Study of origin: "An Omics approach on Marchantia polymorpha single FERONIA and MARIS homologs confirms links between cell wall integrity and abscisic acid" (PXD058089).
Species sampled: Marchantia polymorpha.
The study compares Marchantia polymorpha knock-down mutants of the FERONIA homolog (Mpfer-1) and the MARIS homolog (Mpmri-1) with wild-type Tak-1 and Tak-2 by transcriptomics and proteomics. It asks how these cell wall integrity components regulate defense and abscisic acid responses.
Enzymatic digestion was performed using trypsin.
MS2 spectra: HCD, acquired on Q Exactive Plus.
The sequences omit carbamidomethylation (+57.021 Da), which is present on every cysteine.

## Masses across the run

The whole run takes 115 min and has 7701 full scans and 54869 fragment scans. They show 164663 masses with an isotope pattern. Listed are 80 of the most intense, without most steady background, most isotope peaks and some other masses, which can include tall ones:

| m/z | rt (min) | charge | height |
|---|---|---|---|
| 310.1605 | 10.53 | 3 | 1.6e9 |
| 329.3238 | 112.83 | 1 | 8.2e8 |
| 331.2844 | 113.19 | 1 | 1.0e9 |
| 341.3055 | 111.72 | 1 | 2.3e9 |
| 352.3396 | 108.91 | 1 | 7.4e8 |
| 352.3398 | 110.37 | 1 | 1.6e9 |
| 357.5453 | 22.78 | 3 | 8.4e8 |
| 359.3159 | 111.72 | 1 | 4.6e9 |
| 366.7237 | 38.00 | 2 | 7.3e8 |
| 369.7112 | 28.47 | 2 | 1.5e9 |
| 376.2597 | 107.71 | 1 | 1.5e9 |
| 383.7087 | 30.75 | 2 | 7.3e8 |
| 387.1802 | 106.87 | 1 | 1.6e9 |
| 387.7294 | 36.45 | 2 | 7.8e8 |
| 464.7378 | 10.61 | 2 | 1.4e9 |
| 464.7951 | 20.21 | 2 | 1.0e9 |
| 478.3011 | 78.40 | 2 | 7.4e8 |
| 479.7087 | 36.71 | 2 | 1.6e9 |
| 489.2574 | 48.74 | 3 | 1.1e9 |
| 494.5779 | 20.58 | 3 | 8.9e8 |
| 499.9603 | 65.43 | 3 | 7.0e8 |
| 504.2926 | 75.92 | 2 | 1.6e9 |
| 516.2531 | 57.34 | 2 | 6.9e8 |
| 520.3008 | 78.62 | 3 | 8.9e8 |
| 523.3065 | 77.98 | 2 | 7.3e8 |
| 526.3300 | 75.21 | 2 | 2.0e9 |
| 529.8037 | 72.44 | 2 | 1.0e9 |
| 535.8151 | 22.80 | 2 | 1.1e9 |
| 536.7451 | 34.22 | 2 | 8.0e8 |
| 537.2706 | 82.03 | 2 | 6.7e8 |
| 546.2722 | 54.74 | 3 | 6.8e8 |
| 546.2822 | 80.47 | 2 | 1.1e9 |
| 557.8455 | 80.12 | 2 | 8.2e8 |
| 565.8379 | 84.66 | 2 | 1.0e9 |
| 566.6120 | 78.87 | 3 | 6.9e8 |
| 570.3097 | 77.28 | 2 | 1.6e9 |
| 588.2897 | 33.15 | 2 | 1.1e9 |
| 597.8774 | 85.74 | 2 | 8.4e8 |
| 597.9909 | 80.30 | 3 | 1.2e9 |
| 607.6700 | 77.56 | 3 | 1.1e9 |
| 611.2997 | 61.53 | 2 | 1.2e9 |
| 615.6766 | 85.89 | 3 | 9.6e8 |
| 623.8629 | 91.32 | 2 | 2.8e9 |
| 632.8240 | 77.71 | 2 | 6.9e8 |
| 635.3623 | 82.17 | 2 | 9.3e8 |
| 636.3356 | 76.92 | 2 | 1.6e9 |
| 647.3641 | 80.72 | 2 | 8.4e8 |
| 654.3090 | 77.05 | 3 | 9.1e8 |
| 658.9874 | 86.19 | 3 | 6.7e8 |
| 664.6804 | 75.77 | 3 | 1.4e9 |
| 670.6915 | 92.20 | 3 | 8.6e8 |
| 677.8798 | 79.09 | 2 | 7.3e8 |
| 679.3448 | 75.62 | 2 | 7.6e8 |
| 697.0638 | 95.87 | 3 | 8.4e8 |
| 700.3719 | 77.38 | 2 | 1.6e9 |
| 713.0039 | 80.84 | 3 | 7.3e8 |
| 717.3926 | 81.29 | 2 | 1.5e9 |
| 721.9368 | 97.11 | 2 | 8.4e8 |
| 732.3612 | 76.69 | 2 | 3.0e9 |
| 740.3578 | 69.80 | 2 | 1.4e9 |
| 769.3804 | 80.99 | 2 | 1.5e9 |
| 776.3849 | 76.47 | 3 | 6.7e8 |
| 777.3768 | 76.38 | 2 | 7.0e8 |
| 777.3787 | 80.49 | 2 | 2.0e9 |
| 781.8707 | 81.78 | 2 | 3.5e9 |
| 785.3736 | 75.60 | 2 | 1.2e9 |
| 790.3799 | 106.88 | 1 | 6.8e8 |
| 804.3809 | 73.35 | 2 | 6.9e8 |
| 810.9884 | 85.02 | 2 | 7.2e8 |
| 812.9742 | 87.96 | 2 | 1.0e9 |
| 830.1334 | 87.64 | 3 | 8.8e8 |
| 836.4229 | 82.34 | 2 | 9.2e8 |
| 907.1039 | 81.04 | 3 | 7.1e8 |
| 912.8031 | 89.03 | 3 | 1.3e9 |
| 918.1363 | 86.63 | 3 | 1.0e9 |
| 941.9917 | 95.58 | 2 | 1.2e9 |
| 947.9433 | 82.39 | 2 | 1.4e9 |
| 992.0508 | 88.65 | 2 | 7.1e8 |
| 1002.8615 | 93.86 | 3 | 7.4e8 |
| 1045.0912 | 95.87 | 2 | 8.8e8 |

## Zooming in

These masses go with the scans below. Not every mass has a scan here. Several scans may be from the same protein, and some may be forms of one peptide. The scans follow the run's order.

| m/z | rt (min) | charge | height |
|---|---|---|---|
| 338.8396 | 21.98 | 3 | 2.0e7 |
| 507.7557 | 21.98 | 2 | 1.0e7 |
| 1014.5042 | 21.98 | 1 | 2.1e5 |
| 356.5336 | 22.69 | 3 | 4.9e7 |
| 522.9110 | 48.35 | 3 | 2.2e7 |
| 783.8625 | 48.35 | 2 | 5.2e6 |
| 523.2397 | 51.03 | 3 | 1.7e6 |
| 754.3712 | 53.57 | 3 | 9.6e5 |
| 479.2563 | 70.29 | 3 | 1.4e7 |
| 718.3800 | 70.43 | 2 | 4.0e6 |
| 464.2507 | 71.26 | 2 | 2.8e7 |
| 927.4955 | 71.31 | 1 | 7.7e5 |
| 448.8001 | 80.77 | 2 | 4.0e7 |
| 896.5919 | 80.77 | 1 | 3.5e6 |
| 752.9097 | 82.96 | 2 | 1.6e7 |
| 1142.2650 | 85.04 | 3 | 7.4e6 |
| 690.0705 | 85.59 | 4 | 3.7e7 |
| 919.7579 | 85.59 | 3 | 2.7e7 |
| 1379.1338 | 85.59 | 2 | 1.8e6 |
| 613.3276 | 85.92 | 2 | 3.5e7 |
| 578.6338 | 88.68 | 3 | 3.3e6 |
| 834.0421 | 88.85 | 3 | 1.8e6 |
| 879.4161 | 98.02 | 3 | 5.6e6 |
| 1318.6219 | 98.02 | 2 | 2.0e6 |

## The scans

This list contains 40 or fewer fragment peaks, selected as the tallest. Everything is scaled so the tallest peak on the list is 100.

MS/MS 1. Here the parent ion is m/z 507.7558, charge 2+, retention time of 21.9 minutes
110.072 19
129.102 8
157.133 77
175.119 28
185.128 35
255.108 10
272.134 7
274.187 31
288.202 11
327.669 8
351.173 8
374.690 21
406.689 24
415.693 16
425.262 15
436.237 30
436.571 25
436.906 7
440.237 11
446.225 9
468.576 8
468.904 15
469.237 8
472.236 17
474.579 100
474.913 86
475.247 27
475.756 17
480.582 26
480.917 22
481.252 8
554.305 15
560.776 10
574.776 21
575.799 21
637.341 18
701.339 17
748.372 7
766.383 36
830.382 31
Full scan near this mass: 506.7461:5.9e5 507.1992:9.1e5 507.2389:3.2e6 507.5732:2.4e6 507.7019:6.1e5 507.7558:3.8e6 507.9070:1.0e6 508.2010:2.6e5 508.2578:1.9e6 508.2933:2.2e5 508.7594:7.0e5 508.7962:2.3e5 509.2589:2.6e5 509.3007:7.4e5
Suggested sequence: ALEM[Oxidation]EHLR [99%]
Source protein: Lipoxygenase (AXG93_4776s1140, A0A176VTJ9)
Explained peaks: 175.119 [y1+]; 288.202 [y2+]; 425.262 [y3+]; 554.305 [y4+]; 701.339 [y5+]; 351.173 [y5++]; 830.382 [y6+]; 415.693 [y6++]; 472.236 [y7++]; 185.128 [b2+]; 637.341 [y5-CH4SO+]; 766.383 [y6-CH4SO+]; 406.689 [y6-H2O++]; 440.237 [y7-CH4SO++]; 157.133 [a2+]; 475.756 [precursor-CH4SO++]; 110.072 [immonium H]

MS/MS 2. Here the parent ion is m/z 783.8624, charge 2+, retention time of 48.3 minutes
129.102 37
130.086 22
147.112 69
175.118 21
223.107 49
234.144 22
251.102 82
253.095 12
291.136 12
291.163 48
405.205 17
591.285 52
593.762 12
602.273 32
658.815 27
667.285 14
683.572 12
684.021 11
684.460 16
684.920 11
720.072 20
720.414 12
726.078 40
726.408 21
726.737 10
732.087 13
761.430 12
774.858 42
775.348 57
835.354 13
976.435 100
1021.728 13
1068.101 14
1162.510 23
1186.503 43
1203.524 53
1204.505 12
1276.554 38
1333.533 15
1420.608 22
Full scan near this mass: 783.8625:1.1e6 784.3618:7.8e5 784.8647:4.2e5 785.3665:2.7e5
Suggested sequence: SYIPRDEDWNGSK [99%]
Source protein: Lipoxygenase (AXG93_4776s1140, A0A176VTJ9)
Explained peaks: 147.112 [y1+]; 234.144 [y2+]; 291.163 [y3+]; 405.205 [y4+]; 591.285 [y5+]; 835.354 [y7+]; 1203.524 [y10+]; 602.273 [y10++]; 658.815 [y11++]; 251.102 [b2+]; 976.435 [b8+]; 1162.510 [b9+]; 1276.554 [b10+]; 667.285 [b11++]; 1420.608 [b12+]; 129.102 [y1-H2O+]; 130.086 [y1-NH3+]; 1186.503 [y10-NH3+]; 593.762 [y10-NH3++]; 223.107 [a2+]; 774.858 [precursor-H2O++]; 775.348 [precursor-NH3++]

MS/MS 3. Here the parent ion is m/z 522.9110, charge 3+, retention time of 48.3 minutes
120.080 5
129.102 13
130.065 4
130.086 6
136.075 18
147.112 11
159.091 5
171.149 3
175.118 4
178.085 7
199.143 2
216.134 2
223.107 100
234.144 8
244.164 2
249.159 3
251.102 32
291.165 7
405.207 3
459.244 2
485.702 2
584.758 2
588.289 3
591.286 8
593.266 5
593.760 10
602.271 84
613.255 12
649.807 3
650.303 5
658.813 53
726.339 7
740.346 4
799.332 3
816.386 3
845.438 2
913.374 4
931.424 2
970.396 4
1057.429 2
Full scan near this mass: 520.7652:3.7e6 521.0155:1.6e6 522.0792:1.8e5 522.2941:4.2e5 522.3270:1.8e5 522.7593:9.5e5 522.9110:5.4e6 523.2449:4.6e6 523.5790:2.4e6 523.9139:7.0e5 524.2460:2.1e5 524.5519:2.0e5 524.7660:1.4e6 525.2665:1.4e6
Same neutral mass as scan 2, at another charge and at about the same time. The peaks in common include scan 2's b2+, y1+, y2+, y3+, y4+, y5+, y10++ and y11++.
Suggested sequence: SYIPRDEDWNGSK [99%]
Source protein: Lipoxygenase (AXG93_4776s1140, A0A176VTJ9)
Explained peaks: 147.112 [y1+]; 234.144 [y2+]; 291.165 [y3+]; 405.207 [y4+]; 591.286 [y5+]; 602.271 [y10++]; 658.813 [y11++]; 740.346 [y12++]; 251.102 [b2+]; 129.102 [y1-H2O+]; 130.086 [y1-NH3+]; 216.134 [y2-H2O+]; 593.266 [y10-H2O++]; 593.760 [y10-NH3++]; 649.807 [y11-H2O++]; 650.303 [y11-NH3++]; 223.107 [a2+]; 613.255 [internal PRDED]; 799.332 [internal PRDEDW]; 136.075 [immonium Y]; 159.091 [immonium W]

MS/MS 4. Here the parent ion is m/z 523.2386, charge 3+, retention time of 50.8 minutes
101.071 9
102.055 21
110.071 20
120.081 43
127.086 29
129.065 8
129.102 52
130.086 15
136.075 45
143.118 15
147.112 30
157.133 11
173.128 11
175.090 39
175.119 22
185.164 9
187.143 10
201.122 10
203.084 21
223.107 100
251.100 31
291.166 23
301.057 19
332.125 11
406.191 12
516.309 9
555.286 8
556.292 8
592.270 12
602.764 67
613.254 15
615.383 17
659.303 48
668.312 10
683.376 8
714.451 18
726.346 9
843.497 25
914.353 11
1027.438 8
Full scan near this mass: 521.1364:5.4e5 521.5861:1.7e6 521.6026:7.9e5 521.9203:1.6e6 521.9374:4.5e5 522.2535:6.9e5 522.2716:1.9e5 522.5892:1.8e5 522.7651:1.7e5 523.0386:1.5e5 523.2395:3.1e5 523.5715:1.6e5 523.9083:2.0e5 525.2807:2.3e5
Relative to scan 3, this peptide measures about 0.98 Da heavier. The peaks in common include scan 3's b2+, y1+ and y3+. Moved by the same mass, divided by the ion's charge: scan 3's y4+ to 406.191, y5+ to 592.270, y10++ to 602.764, y11++ to 659.303.
Suggested sequence: SYIPRDEDWN[Deamidated]GSK [99%]
Source protein: Lipoxygenase (AXG93_4776s1140, A0A176VTJ9)
Explained peaks: 147.112 [y1+]; 291.166 [y3+]; 406.191 [y4+]; 592.270 [y5+]; 602.764 [y10++]; 659.303 [y11++]; 251.100 [b2+]; 129.102 [y1-H2O+]; 130.086 [y1-NH3+]; 223.107 [a2+]; 613.254 [internal PRDED]; 102.055 [immonium E]; 136.075 [immonium Y]

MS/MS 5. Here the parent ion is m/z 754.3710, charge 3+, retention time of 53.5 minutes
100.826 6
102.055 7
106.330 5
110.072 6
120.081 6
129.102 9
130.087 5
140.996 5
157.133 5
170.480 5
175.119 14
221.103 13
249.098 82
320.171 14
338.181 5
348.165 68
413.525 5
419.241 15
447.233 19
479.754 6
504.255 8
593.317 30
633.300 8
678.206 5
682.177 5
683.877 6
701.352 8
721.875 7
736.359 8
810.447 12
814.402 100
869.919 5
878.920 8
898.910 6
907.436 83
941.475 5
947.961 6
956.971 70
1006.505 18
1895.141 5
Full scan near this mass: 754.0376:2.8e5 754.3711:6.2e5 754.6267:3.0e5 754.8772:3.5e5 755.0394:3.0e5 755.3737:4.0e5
Suggested sequence: MLTASEAQCANRLFTIDYR selected as M+1 [45%]
Source protein: Lipoxygenase (AXG93_4776s1140, A0A176VTJ9), if the peptide is right
Explained peaks: 175.119 [y1+]; 338.181 [y2+]; 814.402 [y6+]; 878.920 [y14++]; 504.255 [b5+]; 633.300 [b6+]; 320.171 [y2-H2O+]; 869.919 [y14-H2O++]; 102.055 [immonium E]; 120.081 [immonium F]

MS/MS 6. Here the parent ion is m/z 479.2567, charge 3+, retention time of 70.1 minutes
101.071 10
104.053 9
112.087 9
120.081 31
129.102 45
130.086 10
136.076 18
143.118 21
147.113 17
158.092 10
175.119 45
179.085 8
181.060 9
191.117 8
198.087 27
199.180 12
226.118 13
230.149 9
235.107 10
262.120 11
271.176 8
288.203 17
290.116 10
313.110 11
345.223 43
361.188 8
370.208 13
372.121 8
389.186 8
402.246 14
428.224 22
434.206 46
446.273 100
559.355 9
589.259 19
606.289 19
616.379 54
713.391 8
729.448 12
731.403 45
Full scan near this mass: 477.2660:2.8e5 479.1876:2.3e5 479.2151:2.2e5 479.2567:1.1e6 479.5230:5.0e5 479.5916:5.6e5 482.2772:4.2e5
Suggested sequence: TKDFNVDGLTGLR [98%]
Source protein: Lipoxygenase (AXG93_4776s1140, A0A176VTJ9)
Explained peaks: 175.119 [y1+]; 288.203 [y2+]; 345.223 [y3+]; 446.273 [y4+]; 559.355 [y5+]; 616.379 [y6+]; 731.403 [y7+]; 230.149 [b2+]; 606.289 [b5+]; 158.092 [y1-NH3+]; 271.176 [y2-NH3+]; 713.391 [y7-H2O+]; 589.259 [b5-NH3+]; 262.120 [internal FN]; 361.188 [internal FNV]; 112.087 [immonium R-NH3]; 120.081 [immonium F]

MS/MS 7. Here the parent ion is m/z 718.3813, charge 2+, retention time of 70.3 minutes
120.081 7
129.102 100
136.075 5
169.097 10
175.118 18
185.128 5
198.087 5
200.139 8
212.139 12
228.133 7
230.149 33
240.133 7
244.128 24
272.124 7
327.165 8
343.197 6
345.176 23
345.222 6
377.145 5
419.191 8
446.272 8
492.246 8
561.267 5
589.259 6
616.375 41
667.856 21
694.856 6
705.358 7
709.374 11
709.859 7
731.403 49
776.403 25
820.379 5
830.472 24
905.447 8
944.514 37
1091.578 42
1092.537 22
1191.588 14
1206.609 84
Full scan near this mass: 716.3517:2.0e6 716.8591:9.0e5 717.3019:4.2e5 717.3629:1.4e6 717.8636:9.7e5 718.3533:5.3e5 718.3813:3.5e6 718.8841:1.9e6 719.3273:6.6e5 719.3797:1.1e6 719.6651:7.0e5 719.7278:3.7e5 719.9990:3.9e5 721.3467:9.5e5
The same neutral mass as scan 6, in a different charge state and at about the same time. Shared peaks include scan 6's b2+, y1+, y3+, y4+, y6+ and y7+.
Suggested sequence: TKDFNVDGLTGLR [99%]
Source protein: Lipoxygenase (AXG93_4776s1140, A0A176VTJ9)
Explained peaks: 175.118 [y1+]; 345.222 [y3+]; 446.272 [y4+]; 616.375 [y6+]; 731.403 [y7+]; 830.472 [y8+]; 944.514 [y9+]; 1091.578 [y10+]; 1206.609 [y11+]; 667.856 [y12++]; 230.149 [b2+]; 345.176 [b3+]; 492.246 [b4+]; 705.358 [b6+]; 820.379 [b7+]; 212.139 [b2-H2O+]; 327.165 [b3-H2O+]; 589.259 [b5-NH3+]; 709.374 [precursor-H2O++]; 244.128 [internal KD]; 272.124 [internal VDG]; 377.145 [internal DFN]; 120.081 [immonium F]

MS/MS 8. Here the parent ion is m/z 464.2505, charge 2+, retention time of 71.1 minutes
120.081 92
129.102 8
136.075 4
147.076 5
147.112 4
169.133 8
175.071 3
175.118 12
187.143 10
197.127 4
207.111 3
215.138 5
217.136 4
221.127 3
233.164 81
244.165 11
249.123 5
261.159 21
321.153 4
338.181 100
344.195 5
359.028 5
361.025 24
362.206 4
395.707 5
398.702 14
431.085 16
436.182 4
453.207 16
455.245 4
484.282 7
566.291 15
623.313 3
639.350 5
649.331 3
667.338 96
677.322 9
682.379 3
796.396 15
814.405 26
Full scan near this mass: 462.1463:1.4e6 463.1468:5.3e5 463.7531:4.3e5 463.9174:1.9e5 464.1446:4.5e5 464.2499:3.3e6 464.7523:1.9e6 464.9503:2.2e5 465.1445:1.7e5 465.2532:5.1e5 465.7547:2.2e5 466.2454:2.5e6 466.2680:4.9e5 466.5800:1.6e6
Suggested sequence: LFTIDYR [99%]
Source protein: Lipoxygenase (AXG93_4776s1140, A0A176VTJ9)
Explained peaks: 175.118 [y1+]; 338.181 [y2+]; 453.207 [y3+]; 566.291 [y4+]; 667.338 [y5+]; 814.405 [y6+]; 261.159 [b2+]; 362.206 [b3+]; 321.153 [y2-NH3+]; 436.182 [y3-NH3+]; 649.331 [y5-H2O+]; 796.396 [y6-H2O+]; 398.702 [y6-H2O++]; 344.195 [b3-H2O+]; 233.164 [a2+]; 455.245 [precursor-H2O++]; 187.143 [internal TI-CO]; 197.127 [internal TI-H2O]; 215.138 [internal TI]; 221.127 [internal FT-CO]; 249.123 [internal FT]; 120.081 [immonium F]; 136.075 [immonium Y]

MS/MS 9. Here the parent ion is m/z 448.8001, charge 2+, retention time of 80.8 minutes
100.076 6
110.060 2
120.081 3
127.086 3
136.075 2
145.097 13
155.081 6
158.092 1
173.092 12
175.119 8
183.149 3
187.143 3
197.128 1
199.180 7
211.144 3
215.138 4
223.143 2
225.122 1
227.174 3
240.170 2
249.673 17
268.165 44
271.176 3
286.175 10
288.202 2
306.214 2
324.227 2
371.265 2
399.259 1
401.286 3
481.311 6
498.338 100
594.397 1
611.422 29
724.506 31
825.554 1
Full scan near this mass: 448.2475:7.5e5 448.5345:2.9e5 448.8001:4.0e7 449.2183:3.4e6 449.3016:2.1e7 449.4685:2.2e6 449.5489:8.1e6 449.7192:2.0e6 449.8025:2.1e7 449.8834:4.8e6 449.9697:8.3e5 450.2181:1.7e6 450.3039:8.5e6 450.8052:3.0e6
Suggested sequence: ATLLPILR [99%]
Source protein: Lipoxygenase (AXG93_4776s1140, A0A176VTJ9)
Explained peaks: 175.119 [y1+]; 288.202 [y2+]; 401.286 [y3+]; 498.338 [y4+]; 249.673 [y4++]; 611.422 [y5+]; 306.214 [y5++]; 724.506 [y6+]; 825.554 [y7+]; 173.092 [b2+]; 286.175 [b3+]; 399.259 [b4+]; 158.092 [y1-NH3+]; 271.176 [y2-NH3+]; 481.311 [y4-NH3+]; 594.397 [y5-NH3+]; 155.081 [b2-H2O+]; 268.165 [b3-H2O+]; 145.097 [a2+]; 371.265 [a4+]; 183.149 [internal LP-CO]; 187.143 [internal TL-CO]; 197.128 [internal TL-H2O]; 199.180 [internal LL-CO]; 211.144 [internal LP]; 215.138 [internal TL]; 227.174 [internal LL]; 324.227 [internal LLP]

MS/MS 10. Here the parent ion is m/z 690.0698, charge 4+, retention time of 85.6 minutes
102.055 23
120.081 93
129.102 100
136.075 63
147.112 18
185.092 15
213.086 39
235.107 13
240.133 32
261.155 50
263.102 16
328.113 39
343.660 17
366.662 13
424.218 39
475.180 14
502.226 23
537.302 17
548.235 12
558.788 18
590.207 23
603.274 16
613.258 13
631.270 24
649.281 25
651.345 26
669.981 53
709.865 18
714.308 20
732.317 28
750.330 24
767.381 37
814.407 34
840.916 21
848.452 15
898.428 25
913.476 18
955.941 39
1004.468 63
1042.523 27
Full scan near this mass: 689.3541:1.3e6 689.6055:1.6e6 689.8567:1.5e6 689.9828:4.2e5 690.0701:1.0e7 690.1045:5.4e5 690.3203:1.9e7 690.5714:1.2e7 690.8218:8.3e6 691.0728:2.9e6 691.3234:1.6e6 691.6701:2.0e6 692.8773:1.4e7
Suggested sequence: EKFDETPDDFDTFKEVYNLYNK [99%]
Source protein: Lipoxygenase (AXG93_4776s1140, A0A176VTJ9)
Explained peaks: 147.112 [y1+]; 261.155 [y2+]; 424.218 [y3+]; 537.302 [y4+]; 651.345 [y5+]; 814.407 [y6+]; 913.476 [y7+]; 1042.523 [y8+]; 709.865 [y11++]; 767.381 [y12++]; 840.916 [y13++]; 898.428 [y14++]; 955.941 [y15++]; 1004.468 [y16++]; 669.981 [y16+++]; 649.281 [b5+]; 750.330 [b6+]; 129.102 [y1-H2O+]; 240.133 [b2-H2O+]; 502.226 [b4-H2O+]; 631.270 [b5-H2O+]; 732.317 [b6-H2O+]; 366.662 [b6-H2O++]; 102.055 [a1+]; 185.092 [internal PD-CO]; 213.086 [internal PD]; 235.107 [internal FD-CO]; 263.102 [internal FD]; 328.113 [internal PDD]; 475.180 [internal PDDF]; 590.207 [internal PDDFD]; 120.081 [immonium F]; 136.075 [immonium Y]

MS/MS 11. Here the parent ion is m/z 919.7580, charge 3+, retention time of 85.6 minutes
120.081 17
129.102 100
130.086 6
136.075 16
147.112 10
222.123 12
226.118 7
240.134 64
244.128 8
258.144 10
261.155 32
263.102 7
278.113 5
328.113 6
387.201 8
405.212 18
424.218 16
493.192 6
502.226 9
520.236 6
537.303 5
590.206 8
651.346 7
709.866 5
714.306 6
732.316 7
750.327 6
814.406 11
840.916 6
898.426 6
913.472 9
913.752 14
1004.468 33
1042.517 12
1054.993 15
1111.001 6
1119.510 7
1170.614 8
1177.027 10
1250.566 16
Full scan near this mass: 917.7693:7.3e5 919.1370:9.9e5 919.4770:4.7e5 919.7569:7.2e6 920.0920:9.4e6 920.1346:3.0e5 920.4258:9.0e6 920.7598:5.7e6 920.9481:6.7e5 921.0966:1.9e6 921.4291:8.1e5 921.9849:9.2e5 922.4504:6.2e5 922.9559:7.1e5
Same neutral mass as scan 10, in a different charge state and at about the same time. Shared peaks include scan 10's y5+, y6+, y7+, y8+, y11++, y13++, y14++ and y16++.
Suggested sequence: EKFDETPDDFDTFKEVYNLYNK [99%]
Source protein: Lipoxygenase (AXG93_4776s1140, A0A176VTJ9)
Explained peaks: 147.112 [y1+]; 261.155 [y2+]; 424.218 [y3+]; 537.303 [y4+]; 651.346 [y5+]; 814.406 [y6+]; 913.472 [y7+]; 1042.517 [y8+]; 1170.614 [y9+]; 709.866 [y11++]; 840.916 [y13++]; 898.426 [y14++]; 1004.468 [y16++]; 1054.993 [y17++]; 1119.510 [y18++]; 1177.027 [y19++]; 1250.566 [y20++]; 258.144 [b2+]; 405.212 [b3+]; 520.236 [b4+]; 750.327 [b6+]; 129.102 [y1-H2O+]; 130.086 [y1-NH3+]; 244.128 [y2-NH3+]; 240.134 [b2-H2O+]; 387.201 [b3-H2O+]; 502.226 [b4-H2O+]; 732.316 [b6-H2O+]; 913.752 [precursor-H2O+++]; 263.102 [internal FD]; 278.113 [internal YN]; 328.113 [internal PDD]; 493.192 [internal FDET]; 590.206 [internal PDDFD]; 120.081 [immonium F]; 136.075 [immonium Y]

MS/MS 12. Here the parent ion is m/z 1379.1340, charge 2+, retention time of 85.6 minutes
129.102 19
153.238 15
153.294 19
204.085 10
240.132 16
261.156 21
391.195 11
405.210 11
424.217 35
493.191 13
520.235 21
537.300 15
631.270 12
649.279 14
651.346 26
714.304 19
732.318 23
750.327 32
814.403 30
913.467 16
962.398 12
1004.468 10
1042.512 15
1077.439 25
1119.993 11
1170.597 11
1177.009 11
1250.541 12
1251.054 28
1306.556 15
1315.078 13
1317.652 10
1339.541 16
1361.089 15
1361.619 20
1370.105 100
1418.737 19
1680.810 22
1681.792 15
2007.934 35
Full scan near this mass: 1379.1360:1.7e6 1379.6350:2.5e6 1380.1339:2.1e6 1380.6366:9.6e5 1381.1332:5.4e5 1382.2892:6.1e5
The same neutral mass as scan 11, in a different charge state and at about the same time. The peaks in common include scan 11's y5+, y6+, y7+, y8+, y9+, y16++, y19++ and y20++.
Suggested sequence: EKFDETPDDFDTFKEVYNLYNK [99%]
Source protein: Lipoxygenase (AXG93_4776s1140, A0A176VTJ9)
Explained peaks: 261.156 [y2+]; 424.217 [y3+]; 537.300 [y4+]; 651.346 [y5+]; 814.403 [y6+]; 913.467 [y7+]; 1042.512 [y8+]; 1170.597 [y9+]; 1317.652 [y10+]; 1418.737 [y11+]; 1680.810 [y13+]; 2007.934 [y16+]; 1004.468 [y16++]; 1177.009 [y19++]; 1250.541 [y20++]; 405.210 [b3+]; 520.235 [b4+]; 649.279 [b5+]; 750.327 [b6+]; 962.398 [b8+]; 1077.439 [b9+]; 1339.541 [b11+]; 129.102 [y1-H2O+]; 240.132 [b2-H2O+]; 631.270 [b5-H2O+]; 732.318 [b6-H2O+]; 1370.105 [precursor-H2O++]; 391.195 [internal KFD]; 493.191 [internal FDET]

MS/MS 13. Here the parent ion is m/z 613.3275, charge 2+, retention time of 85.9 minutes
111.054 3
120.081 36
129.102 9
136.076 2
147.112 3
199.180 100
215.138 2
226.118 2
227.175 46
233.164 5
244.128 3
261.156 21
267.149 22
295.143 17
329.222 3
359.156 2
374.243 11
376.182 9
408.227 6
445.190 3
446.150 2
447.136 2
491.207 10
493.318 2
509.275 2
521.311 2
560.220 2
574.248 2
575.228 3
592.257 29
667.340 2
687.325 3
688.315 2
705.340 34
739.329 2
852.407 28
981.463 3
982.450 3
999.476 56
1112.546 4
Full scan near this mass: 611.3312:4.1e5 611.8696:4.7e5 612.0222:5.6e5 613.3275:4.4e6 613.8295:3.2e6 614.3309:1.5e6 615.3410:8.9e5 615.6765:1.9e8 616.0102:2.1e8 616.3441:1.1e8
Suggested sequence: LIFFLTDDNK [99%]
Source protein: Lipoxygenase (AXG93_4776s1140, A0A176VTJ9)
Explained peaks: 147.112 [y1+]; 261.156 [y2+]; 376.182 [y3+]; 491.207 [y4+]; 592.257 [y5+]; 705.340 [y6+]; 852.407 [y7+]; 999.476 [y8+]; 227.175 [b2+]; 374.243 [b3+]; 521.311 [b4+]; 129.102 [y1-H2O+]; 244.128 [y2-NH3+]; 359.156 [y3-NH3+]; 574.248 [y5-H2O+]; 575.228 [y5-NH3+]; 687.325 [y6-H2O+]; 688.315 [y6-NH3+]; 981.463 [y8-H2O+]; 982.450 [y8-NH3+]; 199.180 [a2+]; 493.318 [a4+]; 215.138 [internal LT]; 267.149 [internal FF-CO]; 295.143 [internal FF]; 408.227 [internal IFF]; 445.190 [internal LTDD]; 446.150 [internal TDDN]; 509.275 [internal FFLT]; 120.081 [immonium F]

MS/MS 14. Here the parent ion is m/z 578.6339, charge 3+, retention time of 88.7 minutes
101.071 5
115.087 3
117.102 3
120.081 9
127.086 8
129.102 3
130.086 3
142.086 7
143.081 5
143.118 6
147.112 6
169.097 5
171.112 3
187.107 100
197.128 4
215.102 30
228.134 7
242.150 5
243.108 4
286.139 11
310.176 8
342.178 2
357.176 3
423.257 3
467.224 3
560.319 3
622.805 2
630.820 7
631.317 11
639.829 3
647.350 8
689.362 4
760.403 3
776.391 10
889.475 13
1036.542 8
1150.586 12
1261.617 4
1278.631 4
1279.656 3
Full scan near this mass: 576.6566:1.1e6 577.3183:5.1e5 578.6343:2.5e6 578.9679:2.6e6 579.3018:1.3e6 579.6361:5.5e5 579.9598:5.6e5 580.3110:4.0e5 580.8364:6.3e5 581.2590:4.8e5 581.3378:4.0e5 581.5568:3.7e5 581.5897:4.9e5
Suggested sequence: DVAAVQNFLESHLYK [99%]
Source protein: Lipoxygenase (AXG93_4776s1140, A0A176VTJ9)
Explained peaks: 147.112 [y1+]; 310.176 [y2+]; 423.257 [y3+]; 560.319 [y4+]; 647.350 [y5+]; 776.391 [y6+]; 889.475 [y7+]; 1036.542 [y8+]; 1150.586 [y9+]; 639.829 [y10++]; 689.362 [y11++]; 760.403 [y13++]; 215.102 [b2+]; 286.139 [b3+]; 357.176 [b4+]; 129.102 [y1-H2O+]; 130.086 [y1-NH3+]; 1261.617 [y10-NH3+]; 630.820 [y10-H2O++]; 631.317 [y10-NH3++]; 187.107 [a2+]; 115.087 [internal AA-CO]; 143.081 [internal AA]; 143.118 [internal VA-CO]; 171.112 [internal VA]; 228.134 [internal VQ]; 242.150 [internal VAA]; 243.108 [internal QN]; 342.178 [internal VQN]; 467.224 [internal LESH]; 101.071 [immonium Q]; 120.081 [immonium F]

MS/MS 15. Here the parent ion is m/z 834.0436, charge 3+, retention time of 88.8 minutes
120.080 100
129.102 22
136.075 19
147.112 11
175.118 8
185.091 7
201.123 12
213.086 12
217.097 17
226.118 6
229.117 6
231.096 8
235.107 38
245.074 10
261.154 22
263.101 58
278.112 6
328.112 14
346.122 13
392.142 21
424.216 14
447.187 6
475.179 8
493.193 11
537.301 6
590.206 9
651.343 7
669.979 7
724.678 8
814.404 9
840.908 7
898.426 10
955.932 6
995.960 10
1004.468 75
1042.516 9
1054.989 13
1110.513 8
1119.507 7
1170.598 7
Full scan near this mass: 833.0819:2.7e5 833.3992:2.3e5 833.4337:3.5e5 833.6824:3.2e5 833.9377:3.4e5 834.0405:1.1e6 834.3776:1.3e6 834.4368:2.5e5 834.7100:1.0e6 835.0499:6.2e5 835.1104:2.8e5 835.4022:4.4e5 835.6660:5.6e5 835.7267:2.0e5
Against scan 10, this peptide measures about 257.14 Da lighter. Shared peaks include scan 10's y4+, y5+, y6+, y8+, y13++, y14++, y15++ and y16++. Moved by the same mass: scan 10's b5+ to 392.142 (b3+ here), b6+ to 493.193 (b4+ here).
Suggested sequence: FDETPDDFDTFKEVYNLYNK [99%]
Source protein: Lipoxygenase (AXG93_4776s1140, A0A176VTJ9)
Explained peaks: 147.112 [y1+]; 261.154 [y2+]; 424.216 [y3+]; 537.301 [y4+]; 651.343 [y5+]; 814.404 [y6+]; 1042.516 [y8+]; 1170.598 [y9+]; 840.908 [y13++]; 898.426 [y14++]; 955.932 [y15++]; 1004.468 [y16++]; 1054.989 [y17++]; 1119.507 [y18++]; 263.101 [b2+]; 392.142 [b3+]; 493.193 [b4+]; 129.102 [y1-H2O+]; 995.960 [y16-NH3++]; 1110.513 [y18-H2O++]; 475.179 [b4-H2O+]; 235.107 [a2+]; 185.091 [internal PD-CO]; 201.123 [internal EV-CO]; 213.086 [internal PD]; 229.117 [internal EV]; 231.096 [internal ET]; 245.074 [internal DE]; 278.112 [internal YN]; 328.112 [internal PDD]; 346.122 [internal DET]; 590.206 [internal PDDFD]; 120.080 [immonium F]; 136.075 [immonium Y]

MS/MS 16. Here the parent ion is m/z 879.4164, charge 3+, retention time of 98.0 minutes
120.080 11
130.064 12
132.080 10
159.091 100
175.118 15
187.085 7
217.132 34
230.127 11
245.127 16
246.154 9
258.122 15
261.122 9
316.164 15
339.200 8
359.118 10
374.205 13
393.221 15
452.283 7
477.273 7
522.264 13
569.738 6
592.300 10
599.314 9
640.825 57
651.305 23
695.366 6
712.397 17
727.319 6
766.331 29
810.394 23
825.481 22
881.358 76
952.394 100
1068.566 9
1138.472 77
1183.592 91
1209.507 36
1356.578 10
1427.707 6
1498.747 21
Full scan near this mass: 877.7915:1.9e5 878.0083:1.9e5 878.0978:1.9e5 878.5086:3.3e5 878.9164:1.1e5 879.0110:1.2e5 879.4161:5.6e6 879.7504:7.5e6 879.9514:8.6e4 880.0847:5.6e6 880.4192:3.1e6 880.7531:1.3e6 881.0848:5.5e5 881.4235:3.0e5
Suggested sequence: YPIPQLLQDDPFAWADDEEFAR [98%]
Source protein: Lipoxygenase (AXG93_4776s1140, A0A176VTJ9)
Explained peaks: 175.118 [y1+]; 246.154 [y2+]; 393.221 [y3+]; 522.264 [y4+]; 651.305 [y5+]; 766.331 [y6+]; 881.358 [y7+]; 952.394 [y8+]; 1138.472 [y9+]; 569.738 [y9++]; 1209.507 [y10+]; 1356.578 [y11+]; 727.319 [y12++]; 261.122 [b2+]; 374.205 [b3+]; 599.314 [b5+]; 712.397 [b6+]; 825.481 [b7+]; 1068.566 [b9+]; 1183.592 [b10+]; 1427.707 [b12+]; 1498.747 [b13+]; 695.366 [b6-NH3+]; 217.132 [internal PF-CO]; 230.127 [internal AW-CO]; 245.127 [internal PF]; 258.122 [internal AW]; 316.164 [internal PFA]; 339.200 [internal IPQ]; 359.118 [internal QDD]; 452.283 [internal IPQL]; 120.080 [immonium F]; 159.091 [immonium W]

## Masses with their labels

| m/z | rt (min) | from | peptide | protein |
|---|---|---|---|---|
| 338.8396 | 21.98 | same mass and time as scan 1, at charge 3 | ALEM[Oxidation]EHLR | Lipoxygenase (A0A176VTJ9) |
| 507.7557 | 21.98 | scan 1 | ALEM[Oxidation]EHLR | Lipoxygenase (A0A176VTJ9) |
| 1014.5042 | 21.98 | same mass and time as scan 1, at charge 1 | ALEM[Oxidation]EHLR | Lipoxygenase (A0A176VTJ9) |
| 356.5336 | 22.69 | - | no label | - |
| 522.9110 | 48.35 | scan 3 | SYIPRDEDWNGSK | Lipoxygenase (A0A176VTJ9) |
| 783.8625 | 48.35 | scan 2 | SYIPRDEDWNGSK | Lipoxygenase (A0A176VTJ9) |
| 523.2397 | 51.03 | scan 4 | SYIPRDEDWN[Deamidated]GSK | Lipoxygenase (A0A176VTJ9) |
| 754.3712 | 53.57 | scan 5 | MLTASEAQCANRLFTIDYR selected as M+1 (only a guess) | Lipoxygenase (A0A176VTJ9), if the peptide is right |
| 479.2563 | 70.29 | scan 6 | TKDFNVDGLTGLR | Lipoxygenase (A0A176VTJ9) |
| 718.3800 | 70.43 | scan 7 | TKDFNVDGLTGLR | Lipoxygenase (A0A176VTJ9) |
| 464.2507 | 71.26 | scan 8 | LFTIDYR | Lipoxygenase (A0A176VTJ9) |
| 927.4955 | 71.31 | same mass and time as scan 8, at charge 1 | LFTIDYR | Lipoxygenase (A0A176VTJ9) |
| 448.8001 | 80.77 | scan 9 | ATLLPILR | Lipoxygenase (A0A176VTJ9) |
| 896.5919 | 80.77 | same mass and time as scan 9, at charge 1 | ATLLPILR | Lipoxygenase (A0A176VTJ9) |
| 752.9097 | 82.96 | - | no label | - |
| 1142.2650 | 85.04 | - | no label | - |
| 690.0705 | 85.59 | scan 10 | EKFDETPDDFDTFKEVYNLYNK | Lipoxygenase (A0A176VTJ9) |
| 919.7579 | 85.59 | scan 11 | EKFDETPDDFDTFKEVYNLYNK | Lipoxygenase (A0A176VTJ9) |
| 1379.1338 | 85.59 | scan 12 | EKFDETPDDFDTFKEVYNLYNK | Lipoxygenase (A0A176VTJ9) |
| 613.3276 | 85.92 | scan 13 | LIFFLTDDNK | Lipoxygenase (A0A176VTJ9) |
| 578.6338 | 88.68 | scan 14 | DVAAVQNFLESHLYK | Lipoxygenase (A0A176VTJ9) |
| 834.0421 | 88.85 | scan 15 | FDETPDDFDTFKEVYNLYNK | Lipoxygenase (A0A176VTJ9) |
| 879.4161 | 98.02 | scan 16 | YPIPQLLQDDPFAWADDEEFAR | Lipoxygenase (A0A176VTJ9) |
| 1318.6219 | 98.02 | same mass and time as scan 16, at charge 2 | YPIPQLLQDDPFAWADDEEFAR | Lipoxygenase (A0A176VTJ9) |

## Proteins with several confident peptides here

- Scans 1, 2, 3, 4, 6, 7, 8, 9, 10, 11, 12, 13, 14, 15 and 16: 10 peptides of Lipoxygenase (AXG93_4776s1140, A0A176VTJ9). These scans cover residues 259-266, 332-387, 404-418, 433-454, 514-520 and 547-556 of its 955 residues. Scan 5 may belong here too.